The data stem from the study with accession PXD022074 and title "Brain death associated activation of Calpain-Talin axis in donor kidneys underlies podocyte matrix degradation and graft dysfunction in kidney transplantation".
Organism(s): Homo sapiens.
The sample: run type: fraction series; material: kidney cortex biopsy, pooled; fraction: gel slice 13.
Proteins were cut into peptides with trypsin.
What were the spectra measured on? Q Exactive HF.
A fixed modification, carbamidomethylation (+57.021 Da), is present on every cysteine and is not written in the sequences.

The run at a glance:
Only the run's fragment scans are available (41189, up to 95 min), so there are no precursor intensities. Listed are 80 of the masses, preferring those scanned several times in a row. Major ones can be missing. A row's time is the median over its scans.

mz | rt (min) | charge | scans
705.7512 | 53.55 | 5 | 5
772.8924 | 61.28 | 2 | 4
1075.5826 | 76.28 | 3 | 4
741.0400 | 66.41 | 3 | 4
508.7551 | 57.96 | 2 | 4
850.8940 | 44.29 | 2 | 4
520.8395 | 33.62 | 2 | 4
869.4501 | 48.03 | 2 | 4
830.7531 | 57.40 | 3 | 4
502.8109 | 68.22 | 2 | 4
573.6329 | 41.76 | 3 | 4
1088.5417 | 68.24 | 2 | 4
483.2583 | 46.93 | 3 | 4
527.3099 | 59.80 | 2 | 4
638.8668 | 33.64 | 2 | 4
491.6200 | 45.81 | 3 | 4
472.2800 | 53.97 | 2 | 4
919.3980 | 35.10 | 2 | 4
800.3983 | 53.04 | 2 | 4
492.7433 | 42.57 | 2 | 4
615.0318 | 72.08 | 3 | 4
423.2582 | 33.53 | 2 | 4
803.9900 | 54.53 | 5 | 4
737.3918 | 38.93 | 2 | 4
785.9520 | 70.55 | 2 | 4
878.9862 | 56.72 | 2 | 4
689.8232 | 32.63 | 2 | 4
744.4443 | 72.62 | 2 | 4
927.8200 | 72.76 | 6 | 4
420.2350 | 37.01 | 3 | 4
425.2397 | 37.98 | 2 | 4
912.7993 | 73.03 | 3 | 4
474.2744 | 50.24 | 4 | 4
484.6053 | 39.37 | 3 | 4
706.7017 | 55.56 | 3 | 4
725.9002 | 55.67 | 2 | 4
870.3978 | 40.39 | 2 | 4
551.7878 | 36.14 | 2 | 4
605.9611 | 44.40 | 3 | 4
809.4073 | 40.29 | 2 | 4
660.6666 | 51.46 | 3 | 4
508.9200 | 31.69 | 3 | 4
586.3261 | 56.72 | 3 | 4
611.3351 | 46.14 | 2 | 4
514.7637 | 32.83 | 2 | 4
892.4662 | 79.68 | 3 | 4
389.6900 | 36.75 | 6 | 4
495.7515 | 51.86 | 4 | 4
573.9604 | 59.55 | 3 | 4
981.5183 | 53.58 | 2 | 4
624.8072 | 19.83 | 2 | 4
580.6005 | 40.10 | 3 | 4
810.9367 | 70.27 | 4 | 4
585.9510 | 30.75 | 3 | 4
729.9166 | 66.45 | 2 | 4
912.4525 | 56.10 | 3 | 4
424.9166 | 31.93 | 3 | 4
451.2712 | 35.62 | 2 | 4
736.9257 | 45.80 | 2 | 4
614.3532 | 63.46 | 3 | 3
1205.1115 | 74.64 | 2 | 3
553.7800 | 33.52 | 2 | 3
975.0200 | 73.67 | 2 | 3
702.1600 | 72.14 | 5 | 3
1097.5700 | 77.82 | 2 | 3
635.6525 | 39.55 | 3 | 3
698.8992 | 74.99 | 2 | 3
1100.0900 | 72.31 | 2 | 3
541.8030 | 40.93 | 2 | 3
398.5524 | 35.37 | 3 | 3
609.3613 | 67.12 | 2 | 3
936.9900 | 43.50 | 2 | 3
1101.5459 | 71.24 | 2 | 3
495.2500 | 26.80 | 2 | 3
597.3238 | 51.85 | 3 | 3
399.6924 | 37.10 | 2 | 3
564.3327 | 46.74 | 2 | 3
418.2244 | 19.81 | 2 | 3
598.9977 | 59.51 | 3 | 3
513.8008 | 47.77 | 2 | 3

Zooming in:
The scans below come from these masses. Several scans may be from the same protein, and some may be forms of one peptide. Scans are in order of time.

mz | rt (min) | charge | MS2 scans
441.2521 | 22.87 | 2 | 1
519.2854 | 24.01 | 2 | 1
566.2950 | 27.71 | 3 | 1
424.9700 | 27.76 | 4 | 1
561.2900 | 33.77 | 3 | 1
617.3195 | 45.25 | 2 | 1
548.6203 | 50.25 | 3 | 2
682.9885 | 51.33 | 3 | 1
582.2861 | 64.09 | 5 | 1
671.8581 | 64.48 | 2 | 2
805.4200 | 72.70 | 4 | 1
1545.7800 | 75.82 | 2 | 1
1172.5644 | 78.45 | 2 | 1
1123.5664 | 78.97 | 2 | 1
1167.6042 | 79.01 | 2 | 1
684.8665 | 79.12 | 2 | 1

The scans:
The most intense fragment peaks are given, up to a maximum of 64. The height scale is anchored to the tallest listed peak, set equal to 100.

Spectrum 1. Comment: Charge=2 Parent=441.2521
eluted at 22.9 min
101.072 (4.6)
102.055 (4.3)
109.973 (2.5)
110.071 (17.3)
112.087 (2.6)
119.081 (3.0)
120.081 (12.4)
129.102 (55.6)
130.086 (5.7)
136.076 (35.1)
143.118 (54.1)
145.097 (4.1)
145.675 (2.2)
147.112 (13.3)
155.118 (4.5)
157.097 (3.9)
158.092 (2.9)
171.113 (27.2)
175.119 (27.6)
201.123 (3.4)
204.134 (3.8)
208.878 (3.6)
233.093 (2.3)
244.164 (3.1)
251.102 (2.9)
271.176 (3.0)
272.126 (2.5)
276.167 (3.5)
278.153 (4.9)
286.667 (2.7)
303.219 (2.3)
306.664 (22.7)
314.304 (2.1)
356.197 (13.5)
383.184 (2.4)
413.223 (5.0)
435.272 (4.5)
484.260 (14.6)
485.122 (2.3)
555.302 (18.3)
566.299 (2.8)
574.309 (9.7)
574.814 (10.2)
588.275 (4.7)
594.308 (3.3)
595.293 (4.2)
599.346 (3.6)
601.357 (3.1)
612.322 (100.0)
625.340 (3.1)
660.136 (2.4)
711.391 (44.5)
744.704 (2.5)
Proposed sequence: GLVGAAHTR - 99%
Labelled peaks: 110.071: imm H; 112.087: imm R-NH3; 129.102: int(VG-CO); 143.118: a2; 157.097: int(VG); 158.092: y1-NH3; 171.113: b2; 175.119: y1; 276.167: y2; 278.153: y5++; 306.664: y6++; 356.197: y7++; 413.223: y3; 484.260: y4; 555.302: y5; 594.308: y6-H2O; 595.293: y6-NH3; 612.322: y6; 711.391: y7

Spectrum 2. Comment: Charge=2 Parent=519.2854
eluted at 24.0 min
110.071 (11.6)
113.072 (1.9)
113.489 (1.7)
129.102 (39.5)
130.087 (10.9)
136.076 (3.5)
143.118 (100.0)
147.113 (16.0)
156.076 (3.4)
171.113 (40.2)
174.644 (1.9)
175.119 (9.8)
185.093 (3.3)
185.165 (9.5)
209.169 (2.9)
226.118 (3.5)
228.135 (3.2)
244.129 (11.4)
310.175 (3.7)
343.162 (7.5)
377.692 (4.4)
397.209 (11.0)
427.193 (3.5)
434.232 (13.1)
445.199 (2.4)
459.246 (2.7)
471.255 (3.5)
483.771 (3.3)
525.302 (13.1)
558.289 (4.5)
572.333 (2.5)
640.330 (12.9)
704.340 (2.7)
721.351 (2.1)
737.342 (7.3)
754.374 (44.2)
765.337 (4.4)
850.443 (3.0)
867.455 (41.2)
Proposed sequence: AVINDKSYK - 99%
Labelled peaks: 129.102: y1-H2O; 130.087: y1-NH3; 136.076: imm Y; 143.118: a2; 147.113: y1; 171.113: b2; 228.135: int(IN); 244.129: int(DK); 310.175: y2; 343.162: int(IND); 377.692: y6++; 397.209: y3; 434.232: y7++; 471.255: int(INDK); 483.771: y8++; 525.302: y4; 640.330: y5; 737.342: y6-NH3; 754.374: y6; 867.455: y7

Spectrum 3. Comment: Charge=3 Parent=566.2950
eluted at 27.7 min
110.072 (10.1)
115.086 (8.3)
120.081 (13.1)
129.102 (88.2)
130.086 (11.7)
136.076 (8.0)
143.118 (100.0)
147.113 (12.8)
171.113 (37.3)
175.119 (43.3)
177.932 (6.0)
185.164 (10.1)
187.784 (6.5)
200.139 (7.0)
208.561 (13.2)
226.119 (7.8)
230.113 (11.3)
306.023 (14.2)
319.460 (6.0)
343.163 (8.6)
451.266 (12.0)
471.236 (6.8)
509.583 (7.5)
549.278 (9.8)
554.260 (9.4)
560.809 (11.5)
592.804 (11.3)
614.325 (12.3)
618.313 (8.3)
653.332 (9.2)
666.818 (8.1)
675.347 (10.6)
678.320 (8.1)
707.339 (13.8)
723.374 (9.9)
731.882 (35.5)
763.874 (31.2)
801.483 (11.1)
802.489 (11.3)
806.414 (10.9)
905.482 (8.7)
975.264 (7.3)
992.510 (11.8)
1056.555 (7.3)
Relative to scan 2, this peptide measures about 659.31 Da heavier. The peaks in common include that scan's b2. Moved by the same mass, divided by the ion's charge: that scan's y1 to 806.414 (y6 here), y6++ to 707.339 (y11++ here), y7++ to 763.874 (y12++ here).
Proposed sequence: AVINDKSYKENIM[+15.9949]R - 99%
Labelled peaks: 136.076: imm Y; 143.118: a2; 171.113: b2; 175.119: y1; 549.278: y4; 560.809: y9-CH4SO++; 592.804: y9++; 614.325: y5-CH4SO; 678.320: y5; 707.339: y11++; 731.882: y12-CH4SO++; 763.874: y12++; 806.414: y6; 905.482: y7-CH4SO; 992.510: y8-CH4SO

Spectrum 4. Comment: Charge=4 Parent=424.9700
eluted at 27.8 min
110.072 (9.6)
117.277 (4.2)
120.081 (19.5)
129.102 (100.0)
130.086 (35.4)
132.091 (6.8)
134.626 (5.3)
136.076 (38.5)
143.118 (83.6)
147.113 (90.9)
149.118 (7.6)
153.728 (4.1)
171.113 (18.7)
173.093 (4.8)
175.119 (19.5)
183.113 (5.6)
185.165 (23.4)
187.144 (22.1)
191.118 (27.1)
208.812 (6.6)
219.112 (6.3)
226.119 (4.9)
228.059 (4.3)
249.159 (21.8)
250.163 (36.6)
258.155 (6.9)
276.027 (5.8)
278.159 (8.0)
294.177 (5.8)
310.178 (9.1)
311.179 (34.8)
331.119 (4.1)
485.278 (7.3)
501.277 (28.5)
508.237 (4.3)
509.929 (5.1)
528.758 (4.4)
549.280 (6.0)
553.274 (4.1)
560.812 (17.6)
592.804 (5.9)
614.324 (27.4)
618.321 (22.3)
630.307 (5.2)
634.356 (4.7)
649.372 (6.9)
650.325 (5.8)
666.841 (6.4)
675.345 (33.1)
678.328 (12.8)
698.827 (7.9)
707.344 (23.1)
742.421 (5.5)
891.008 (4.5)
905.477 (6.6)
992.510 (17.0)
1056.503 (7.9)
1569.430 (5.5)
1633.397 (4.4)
The same neutral mass as scan 3, in a different charge state and at about the same time. The peaks in common include scan 3's b2, y1, y4, y5, y9++ and y11++.
Proposed sequence: AVINDKSYKENIM[+15.9949]R - 90%
Labelled peaks: 136.076: imm Y; 143.118: a2; 171.113: b2; 175.119: y1; 258.155: y2-CH4SO; 501.277: b9-H2O++; 508.237: int(SYKE); 528.758: y8++; 549.280: y4; 592.804: y9++; 614.324: y5-CH4SO; 618.321: y10-CH4SO++; 650.325: y10++; 675.345: y11-CH4SO++; 678.328: y5; 698.827: y11-NH3++; 707.344: y11++; 742.421: y6-CH4SO; 905.477: y7-CH4SO; 992.510: y8-CH4SO; 1056.503: y8

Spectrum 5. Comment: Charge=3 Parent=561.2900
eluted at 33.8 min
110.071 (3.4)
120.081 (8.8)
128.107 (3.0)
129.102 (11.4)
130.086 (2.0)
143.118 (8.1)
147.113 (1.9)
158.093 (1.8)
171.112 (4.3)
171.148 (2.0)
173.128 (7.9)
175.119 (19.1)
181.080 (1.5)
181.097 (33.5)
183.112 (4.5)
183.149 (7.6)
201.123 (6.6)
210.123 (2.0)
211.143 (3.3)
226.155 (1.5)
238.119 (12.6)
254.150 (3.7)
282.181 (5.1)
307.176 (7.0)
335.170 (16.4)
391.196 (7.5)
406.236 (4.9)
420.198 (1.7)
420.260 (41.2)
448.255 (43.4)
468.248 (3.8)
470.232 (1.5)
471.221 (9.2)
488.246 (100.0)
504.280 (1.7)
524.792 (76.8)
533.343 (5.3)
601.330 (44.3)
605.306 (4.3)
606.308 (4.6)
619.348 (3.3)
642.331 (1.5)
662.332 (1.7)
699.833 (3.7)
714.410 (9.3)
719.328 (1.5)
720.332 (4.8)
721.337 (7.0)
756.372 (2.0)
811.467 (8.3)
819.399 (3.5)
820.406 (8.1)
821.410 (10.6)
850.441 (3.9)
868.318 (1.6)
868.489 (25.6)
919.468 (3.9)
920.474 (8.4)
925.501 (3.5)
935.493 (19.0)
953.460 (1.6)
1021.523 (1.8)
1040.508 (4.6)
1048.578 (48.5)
Compared with scan 4, the neutral mass is about 15.00 Da lighter. Shared peaks include that scan's b2 and y1. Moved by the same mass, divided by the ion's charge: that scan's y11++ to 699.833.
Proposed sequence: AVIN[+0.9840]DKSYKENIMR - 55%
Labelled peaks: 143.118: a2; 158.093: y1-NH3; 171.112: b2; 175.119: y1; 210.123: y3++; 468.248: y7-H2O++; 642.331: y10++; 662.332: y5; 699.833: y11++; 756.372: y12++; 935.493: y7-H2O; 1040.508: y8

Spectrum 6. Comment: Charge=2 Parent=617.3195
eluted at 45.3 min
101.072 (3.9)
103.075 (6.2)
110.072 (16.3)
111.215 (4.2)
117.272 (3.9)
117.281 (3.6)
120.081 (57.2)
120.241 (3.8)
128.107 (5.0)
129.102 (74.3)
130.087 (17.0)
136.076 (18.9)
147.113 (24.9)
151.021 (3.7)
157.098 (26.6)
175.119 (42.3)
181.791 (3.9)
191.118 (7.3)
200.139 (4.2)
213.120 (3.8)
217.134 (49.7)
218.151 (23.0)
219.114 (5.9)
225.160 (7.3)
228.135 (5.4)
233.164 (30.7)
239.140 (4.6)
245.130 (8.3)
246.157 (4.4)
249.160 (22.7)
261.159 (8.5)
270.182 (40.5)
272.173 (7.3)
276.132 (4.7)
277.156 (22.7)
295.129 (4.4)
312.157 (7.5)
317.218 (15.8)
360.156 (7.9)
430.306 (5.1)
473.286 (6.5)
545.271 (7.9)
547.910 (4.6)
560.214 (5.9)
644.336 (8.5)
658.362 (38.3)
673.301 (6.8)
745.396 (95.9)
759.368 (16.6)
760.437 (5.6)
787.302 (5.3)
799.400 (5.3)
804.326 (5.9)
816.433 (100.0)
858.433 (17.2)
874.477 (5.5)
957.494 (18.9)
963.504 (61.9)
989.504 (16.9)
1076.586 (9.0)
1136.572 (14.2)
Proposed sequence: PFDNCGLIVAK - 99%
Labelled peaks: 120.081: imm F; 129.102: y1-H2O; 130.087: y1-NH3; 147.113: y1; 200.139: y2-H2O; 217.134: a2; 218.151: y2; 245.130: b2; 317.218: y3; 360.156: b3; 430.306: y4; 760.437: y7; 787.302: b7-NH3; 804.326: b7; 874.477: y8; 989.504: y9; 1136.572: y10

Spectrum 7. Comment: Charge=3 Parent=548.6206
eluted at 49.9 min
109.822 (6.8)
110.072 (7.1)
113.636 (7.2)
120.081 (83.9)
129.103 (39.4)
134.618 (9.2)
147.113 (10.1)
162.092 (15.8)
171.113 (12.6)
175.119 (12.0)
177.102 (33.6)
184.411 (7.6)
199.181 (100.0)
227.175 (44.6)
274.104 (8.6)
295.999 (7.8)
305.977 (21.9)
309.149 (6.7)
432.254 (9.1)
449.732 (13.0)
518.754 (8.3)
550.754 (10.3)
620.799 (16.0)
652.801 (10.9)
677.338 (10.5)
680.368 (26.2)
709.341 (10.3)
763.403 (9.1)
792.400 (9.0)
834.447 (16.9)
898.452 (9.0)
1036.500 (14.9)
Proposed sequence: LLLGFSDAM[+15.9949]TFKER - 50%; alternatively ILLGFSDAM[+15.9949]TFKER - 50%
Labelled peaks (top candidate): 120.081: imm F; 171.113: int(LG); 175.119: y1; 199.181: a2; 227.175: b2; 274.104: int(SDA); 432.254: y3; 449.732: y7++; 518.754: y9-CH4SO++; 550.754: y9++; 620.799: y11-CH4SO++; 652.801: y11++; 680.368: y5; 709.341: y12++; 834.447: y7-CH4SO; 898.452: y7; 1036.500: y9-CH4SO

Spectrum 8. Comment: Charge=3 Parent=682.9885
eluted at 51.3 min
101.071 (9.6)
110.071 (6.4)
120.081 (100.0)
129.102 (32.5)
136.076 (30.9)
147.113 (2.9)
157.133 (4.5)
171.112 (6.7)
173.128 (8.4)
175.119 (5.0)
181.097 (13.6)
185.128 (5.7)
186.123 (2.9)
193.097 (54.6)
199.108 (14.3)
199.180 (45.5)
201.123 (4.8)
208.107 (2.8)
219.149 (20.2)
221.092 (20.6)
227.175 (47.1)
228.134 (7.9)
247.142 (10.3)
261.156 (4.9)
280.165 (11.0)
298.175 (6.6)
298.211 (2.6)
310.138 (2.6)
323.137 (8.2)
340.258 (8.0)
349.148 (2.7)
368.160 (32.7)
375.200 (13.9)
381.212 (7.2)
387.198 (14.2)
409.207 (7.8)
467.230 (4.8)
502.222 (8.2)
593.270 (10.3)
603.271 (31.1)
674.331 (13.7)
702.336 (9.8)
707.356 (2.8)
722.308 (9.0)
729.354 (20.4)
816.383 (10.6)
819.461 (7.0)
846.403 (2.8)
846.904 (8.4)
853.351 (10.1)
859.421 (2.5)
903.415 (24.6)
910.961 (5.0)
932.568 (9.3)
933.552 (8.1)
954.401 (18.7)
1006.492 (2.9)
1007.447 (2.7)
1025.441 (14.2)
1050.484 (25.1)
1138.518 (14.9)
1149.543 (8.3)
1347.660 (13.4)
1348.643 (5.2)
Proposed sequence: QLVQDYEGRYCIFNNK - 15%; alternatively LNLSCGTYHAGM[+15.9949]SFSTRK with an M+1 precursor - 10%
Labelled peaks (top candidate): 101.071: a1; 120.081: imm F; 129.102: y1-H2O; 136.076: imm Y; 147.113: y1; 261.156: y2; 375.200: y3; 729.354: b6-H2O; 903.415: y14++

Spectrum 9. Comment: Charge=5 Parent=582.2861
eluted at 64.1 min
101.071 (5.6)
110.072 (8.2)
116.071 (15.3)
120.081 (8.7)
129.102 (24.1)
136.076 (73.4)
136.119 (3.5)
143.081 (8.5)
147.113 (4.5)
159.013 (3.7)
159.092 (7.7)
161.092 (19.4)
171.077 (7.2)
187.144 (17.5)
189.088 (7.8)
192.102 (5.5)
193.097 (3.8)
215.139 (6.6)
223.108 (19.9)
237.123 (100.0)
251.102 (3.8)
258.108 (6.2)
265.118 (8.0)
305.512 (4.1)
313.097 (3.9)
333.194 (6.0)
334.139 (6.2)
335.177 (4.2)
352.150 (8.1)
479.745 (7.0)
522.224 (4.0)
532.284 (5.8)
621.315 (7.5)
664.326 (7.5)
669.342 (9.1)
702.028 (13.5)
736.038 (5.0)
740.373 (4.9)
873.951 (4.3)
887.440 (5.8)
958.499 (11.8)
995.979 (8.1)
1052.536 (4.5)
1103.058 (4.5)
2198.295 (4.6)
Proposed sequence: TYSTSYTLEDLDREFKAFAHAQWK - 99%
Labelled peaks: 101.071: imm Q; 110.072: imm H; 120.081: imm F; 129.102: y1-H2O; 136.076: imm Y; 147.113: y1; 159.092: imm W; 161.092: int(ST-CO); 171.077: int(ST-H2O); 187.144: int(TL-CO); 189.088: int(ST); 215.139: int(TL); 223.108: int(YS-CO); 237.123: a2; 251.102: int(YS); 265.118: b2; 333.194: y2; 334.139: b3-H2O; 335.177: y5++; 352.150: b3; 479.745: y8++; 522.224: b5-H2O; 532.284: y4; 621.315: y15+++; 664.326: y16+++; 669.342: y5; 702.028: y17+++; 740.373: y6; 873.951: y14++; 887.440: y7; 958.499: y8; 995.979: y16++; 1052.536: y17++; 1103.058: y18++

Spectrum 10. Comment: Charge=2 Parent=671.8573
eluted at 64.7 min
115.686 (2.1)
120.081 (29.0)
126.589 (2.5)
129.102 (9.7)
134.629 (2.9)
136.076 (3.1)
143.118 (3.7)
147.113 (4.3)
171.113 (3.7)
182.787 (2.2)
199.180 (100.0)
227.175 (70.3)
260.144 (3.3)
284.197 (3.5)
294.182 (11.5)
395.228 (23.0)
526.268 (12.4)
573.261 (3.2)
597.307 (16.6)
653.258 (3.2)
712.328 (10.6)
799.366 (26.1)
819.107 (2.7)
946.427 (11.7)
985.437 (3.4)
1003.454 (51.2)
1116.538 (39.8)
Proposed sequence: LLLGFSDAMTFK - 50%; alternatively ILLGFSDAMTFK - 50%
Labelled peaks (top candidate): 120.081: imm F; 129.102: y1-H2O; 143.118: int(LG-CO); 147.113: y1; 171.113: int(LG); 199.180: a2; 227.175: b2; 284.197: int(LLG); 294.182: y2; 395.228: y3; 526.268: y4; 597.307: y5; 712.328: y6; 799.366: y7; 946.427: y8; 985.437: y9-H2O; 1003.454: y9; 1116.538: y10

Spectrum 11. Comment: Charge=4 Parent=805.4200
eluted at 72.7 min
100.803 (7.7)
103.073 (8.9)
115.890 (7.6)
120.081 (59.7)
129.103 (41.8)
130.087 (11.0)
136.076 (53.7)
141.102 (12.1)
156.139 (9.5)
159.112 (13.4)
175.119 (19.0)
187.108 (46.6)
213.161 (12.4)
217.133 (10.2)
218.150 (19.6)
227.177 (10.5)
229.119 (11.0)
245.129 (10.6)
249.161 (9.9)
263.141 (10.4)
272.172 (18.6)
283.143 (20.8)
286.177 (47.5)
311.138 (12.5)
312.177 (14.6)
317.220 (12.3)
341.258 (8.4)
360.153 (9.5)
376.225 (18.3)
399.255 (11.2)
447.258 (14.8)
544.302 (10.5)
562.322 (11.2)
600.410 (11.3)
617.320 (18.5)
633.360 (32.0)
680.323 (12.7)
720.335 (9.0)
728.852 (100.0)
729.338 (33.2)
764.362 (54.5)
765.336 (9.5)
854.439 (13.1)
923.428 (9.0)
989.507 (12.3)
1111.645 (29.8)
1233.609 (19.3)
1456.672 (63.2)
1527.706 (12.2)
Proposed sequence: KLVEYLKESSFDAVFLDPFDNCGLIVAK with an M+1 precursor - 90%
Labelled peaks: 120.081: imm F; 129.103: y1-H2O; 130.087: y1-NH3; 136.076: imm Y; 159.112: y3++; 218.150: y2; 317.220: y3; 341.258: b3; 360.153: int(DPF); 600.410: y6; 617.320: y11++; 633.360: b5; 854.439: y15++; 989.507: y9; 1233.609: y11

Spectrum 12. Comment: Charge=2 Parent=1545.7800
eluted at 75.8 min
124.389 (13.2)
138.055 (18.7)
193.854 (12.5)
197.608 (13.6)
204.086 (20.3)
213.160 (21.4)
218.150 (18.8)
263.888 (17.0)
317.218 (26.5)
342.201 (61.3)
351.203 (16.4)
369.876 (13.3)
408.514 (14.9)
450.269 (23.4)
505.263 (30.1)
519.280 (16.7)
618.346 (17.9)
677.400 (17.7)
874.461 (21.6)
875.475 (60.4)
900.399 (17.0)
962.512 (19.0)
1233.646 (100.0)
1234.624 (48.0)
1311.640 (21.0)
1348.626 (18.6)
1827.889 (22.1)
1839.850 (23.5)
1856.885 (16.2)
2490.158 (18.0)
Proposed sequence: LVEYLKESSFDAVFLDPFDN[+0.9840]CGLIVAK - 90%
Labelled peaks: 213.160: b2; 218.150: y2; 317.218: y3; 342.201: b3; 505.263: b4; 618.346: b5; 875.475: b7; 962.512: b8; 1234.624: y11; 1311.640: b11

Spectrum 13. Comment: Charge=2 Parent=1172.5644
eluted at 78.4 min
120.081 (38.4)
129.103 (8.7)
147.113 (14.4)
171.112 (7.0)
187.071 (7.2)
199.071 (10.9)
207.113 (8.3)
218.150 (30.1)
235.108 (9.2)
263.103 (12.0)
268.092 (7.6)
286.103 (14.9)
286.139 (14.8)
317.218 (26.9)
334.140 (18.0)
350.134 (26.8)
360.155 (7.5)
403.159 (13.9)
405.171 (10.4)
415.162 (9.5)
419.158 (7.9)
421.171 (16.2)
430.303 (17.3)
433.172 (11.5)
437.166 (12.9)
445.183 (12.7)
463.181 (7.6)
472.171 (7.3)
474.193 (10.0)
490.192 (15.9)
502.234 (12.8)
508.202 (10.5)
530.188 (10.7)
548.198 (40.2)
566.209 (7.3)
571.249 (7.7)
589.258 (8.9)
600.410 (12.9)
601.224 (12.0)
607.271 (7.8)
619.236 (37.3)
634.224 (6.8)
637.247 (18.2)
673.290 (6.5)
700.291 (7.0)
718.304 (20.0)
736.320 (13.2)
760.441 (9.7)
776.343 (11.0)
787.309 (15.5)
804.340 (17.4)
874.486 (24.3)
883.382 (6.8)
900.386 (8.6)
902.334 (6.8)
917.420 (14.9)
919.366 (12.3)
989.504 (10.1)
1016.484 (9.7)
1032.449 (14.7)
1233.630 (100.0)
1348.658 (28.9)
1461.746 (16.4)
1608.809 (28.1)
Relative to scan 6, this peptide measures about 1110.49 Da heavier. The peaks in common include that scan's y1, y2, y3, y4, y7, y8 and y9.
Proposed sequence: ESSFDAVFLDPFDNCGLIVAK - 99%
Labelled peaks: 120.081: imm F; 129.103: y1-H2O; 147.113: y1; 171.112: int(AV); 187.071: int(DA); 199.071: b2-H2O; 207.113: int(SF-CO); 218.150: y2; 235.108: int(SF); 263.103: int(FD); 286.103: b3-H2O; 286.139: int(DAV); 317.218: y3; 334.140: int(FDA); 350.134: int(SFD); 360.155: int(DPF); 421.171: int(SFDA); 430.303: y4; 433.172: b4-H2O; 437.166: int(SSFD); 548.198: b5-H2O; 566.209: b5; 600.410: y6; 619.236: b6-H2O; 637.247: b6; 718.304: b7-H2O; 736.320: b7; 760.441: y7; 874.486: y8; 883.382: b8; 989.504: y9; 1233.630: y11; 1348.658: y12; 1461.746: y13; 1608.809: y14

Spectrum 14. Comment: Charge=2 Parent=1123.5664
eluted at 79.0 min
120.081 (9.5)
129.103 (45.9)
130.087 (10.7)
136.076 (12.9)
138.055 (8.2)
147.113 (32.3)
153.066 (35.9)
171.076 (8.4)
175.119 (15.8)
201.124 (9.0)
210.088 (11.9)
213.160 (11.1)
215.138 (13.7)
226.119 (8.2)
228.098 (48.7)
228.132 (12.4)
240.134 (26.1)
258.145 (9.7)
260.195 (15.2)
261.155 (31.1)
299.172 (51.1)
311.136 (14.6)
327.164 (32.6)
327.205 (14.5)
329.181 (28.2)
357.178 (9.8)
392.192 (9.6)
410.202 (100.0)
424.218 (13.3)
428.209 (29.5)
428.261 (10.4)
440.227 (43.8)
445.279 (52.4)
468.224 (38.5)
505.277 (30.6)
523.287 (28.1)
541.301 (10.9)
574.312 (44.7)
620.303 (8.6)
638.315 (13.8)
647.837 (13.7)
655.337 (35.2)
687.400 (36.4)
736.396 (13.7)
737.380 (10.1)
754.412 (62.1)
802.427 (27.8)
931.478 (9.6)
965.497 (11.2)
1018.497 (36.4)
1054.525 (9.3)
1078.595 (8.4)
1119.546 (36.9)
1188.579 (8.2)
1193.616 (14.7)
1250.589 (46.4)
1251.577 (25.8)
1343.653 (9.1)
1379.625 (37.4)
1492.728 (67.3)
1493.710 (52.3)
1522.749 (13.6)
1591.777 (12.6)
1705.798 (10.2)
Proposed sequence: [+42.0106]-GAGVTLNVLEMTSEDLENALK - 35%
Labelled peaks: 129.103: y1-H2O; 130.087: y1-NH3; 147.113: y1; 153.066: b2-H2O; 171.076: b2; 201.124: int(VT); 210.088: b3-H2O; 213.160: int(VL); 215.138: int(TL); 228.098: b3; 228.132: int(LN); 240.134: int(GVT-H2O); 258.145: int(GVT); 260.195: y2; 299.172: a4; 327.164: b4; 329.181: int(TLN); 357.178: int(LEN); 410.202: b5-H2O; 428.209: b5; 445.279: y4; 523.287: b6-H2O; 541.301: b6; 574.312: y5; 638.315: b7-NH3; 655.337: b7; 687.400: y6; 736.396: b8-H2O; 737.380: b8-NH3; 754.412: b8; 802.427: y7; 931.478: y8; 1018.497: y9; 1119.546: y10; 1250.589: y11; 1379.625: y12; 1492.728: y13; 1591.777: y14; 1705.798: y15

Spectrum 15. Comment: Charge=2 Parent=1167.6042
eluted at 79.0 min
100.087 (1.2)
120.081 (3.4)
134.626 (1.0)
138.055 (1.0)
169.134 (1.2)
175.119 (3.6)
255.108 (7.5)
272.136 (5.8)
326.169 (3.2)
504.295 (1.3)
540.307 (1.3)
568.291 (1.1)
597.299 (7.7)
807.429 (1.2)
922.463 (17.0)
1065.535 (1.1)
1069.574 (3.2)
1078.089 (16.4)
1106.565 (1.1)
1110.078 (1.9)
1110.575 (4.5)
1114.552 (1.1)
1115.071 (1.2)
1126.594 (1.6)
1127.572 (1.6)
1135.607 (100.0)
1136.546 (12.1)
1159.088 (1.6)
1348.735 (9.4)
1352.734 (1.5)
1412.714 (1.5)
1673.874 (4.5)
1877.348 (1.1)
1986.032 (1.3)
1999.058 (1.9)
Proposed sequence: DRPVEPLDLAVFWVEFVM[+15.9949]R - 99%
Labelled peaks: 120.081: imm F; 175.119: y1; 255.108: b2-NH3; 272.136: b2; 326.169: int(PVE); 504.295: y4-CH4SO; 568.291: y4; 597.299: b5; 807.429: b7; 922.463: b8; 1078.089: y18-CH4SO++; 1106.565: b10; 1110.078: y18++; 1110.575: y18++ 13C; 1135.607: precursor-CH4SO++; 1159.088: precursor-NH3++; 1348.735: y11-CH4SO; 1352.734: b12; 1412.714: y11; 1999.058: y17-CH4SO

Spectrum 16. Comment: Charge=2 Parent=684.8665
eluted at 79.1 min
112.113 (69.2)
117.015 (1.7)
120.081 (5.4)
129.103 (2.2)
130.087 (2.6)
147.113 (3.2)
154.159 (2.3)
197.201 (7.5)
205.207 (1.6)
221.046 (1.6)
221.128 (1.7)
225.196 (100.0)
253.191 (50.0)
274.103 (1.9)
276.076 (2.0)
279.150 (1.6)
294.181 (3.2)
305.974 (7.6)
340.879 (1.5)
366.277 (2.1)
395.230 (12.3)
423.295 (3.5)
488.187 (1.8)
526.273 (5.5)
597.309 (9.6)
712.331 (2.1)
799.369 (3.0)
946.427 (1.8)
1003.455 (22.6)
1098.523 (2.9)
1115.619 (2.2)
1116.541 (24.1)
Proposed sequence: [+26.0157]-LLLGFSDAMTFK - 40%; alternatively [+26.0157]-ILLGFSDAMTFK - 40%
Labelled peaks (top candidate): 112.113: a1; 120.081: imm F; 129.103: y1-H2O; 130.087: y1-NH3; 147.113: y1; 225.196: a2; 253.191: b2; 274.103: int(SDA); 294.181: y2; 366.277: b3; 395.230: y3; 423.295: b4; 526.273: y4; 597.309: y5; 712.331: y6; 799.369: y7; 946.427: y8; 1003.455: y9; 1098.523: y10-H2O; 1116.541: y10

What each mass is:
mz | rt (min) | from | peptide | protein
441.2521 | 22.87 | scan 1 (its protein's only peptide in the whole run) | GLVGAAHTR | TULP3 (rests on one peptide)
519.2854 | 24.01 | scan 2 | AVINDKSYK | UGT1A9 (or a close relative)
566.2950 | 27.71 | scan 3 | AVINDKSYKENIM[+15.9949]R | UGT1A9 (or a close relative)
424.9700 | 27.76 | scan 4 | AVINDKSYKENIM[+15.9949]R | UGT1A9 (or a close relative)
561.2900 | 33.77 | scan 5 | AVIN[+0.9840]DKSYKENIMR (uncertain) | UGT1A9 (or a close relative), if the peptide is right
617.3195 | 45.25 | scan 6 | PFDNCGLIVAK | UGT1A9
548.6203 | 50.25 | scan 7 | LLLGFSDAM[+15.9949]TFKER (I or L uncertain) | UGT1A9 (or a close relative)
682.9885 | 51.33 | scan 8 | QLVQDYEGRYCIFNNK (only a guess) | -
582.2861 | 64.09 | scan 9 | TYSTSYTLEDLDREFKAFAHAQWK | UGT1A9
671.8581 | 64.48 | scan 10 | LLLGFSDAMTFK (I or L uncertain) | UGT1A9 (or a close relative)
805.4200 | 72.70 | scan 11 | KLVEYLKESSFDAVFLDPFDNCGLIVAK with an M+1 precursor | UGT1A9
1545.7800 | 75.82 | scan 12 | LVEYLKESSFDAVFLDPFDN[+0.9840]CGLIVAK | UGT1A9
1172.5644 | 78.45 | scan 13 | ESSFDAVFLDPFDNCGLIVAK | UGT1A9
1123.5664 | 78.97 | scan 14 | [+42.0106]-GAGVTLNVLEMTSEDLENALK (only a guess) | UGT1A9 (or a close relative), if the peptide is right
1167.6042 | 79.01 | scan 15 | DRPVEPLDLAVFWVEFVM[+15.9949]R | UGT1A9 (or a close relative)
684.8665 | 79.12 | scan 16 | [+26.0157]-LLLGFSDAMTFK (I or L uncertain) | UGT1A9 (or a close relative)

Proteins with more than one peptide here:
- Scans 2, 3, 4, 6, 7, 9, 10, 11, 12, 13, 15 and 16: 10 peptides of UDP-glucuronosyltransferase 1A9 (UGT1A9, O60656). These scans cover residues 76-99, 132-159, 193-206, 426-439 and 446-464 of its 530 residues. 5 of the peptides could also come from a close relative. Scans 5 and 14 may belong here too.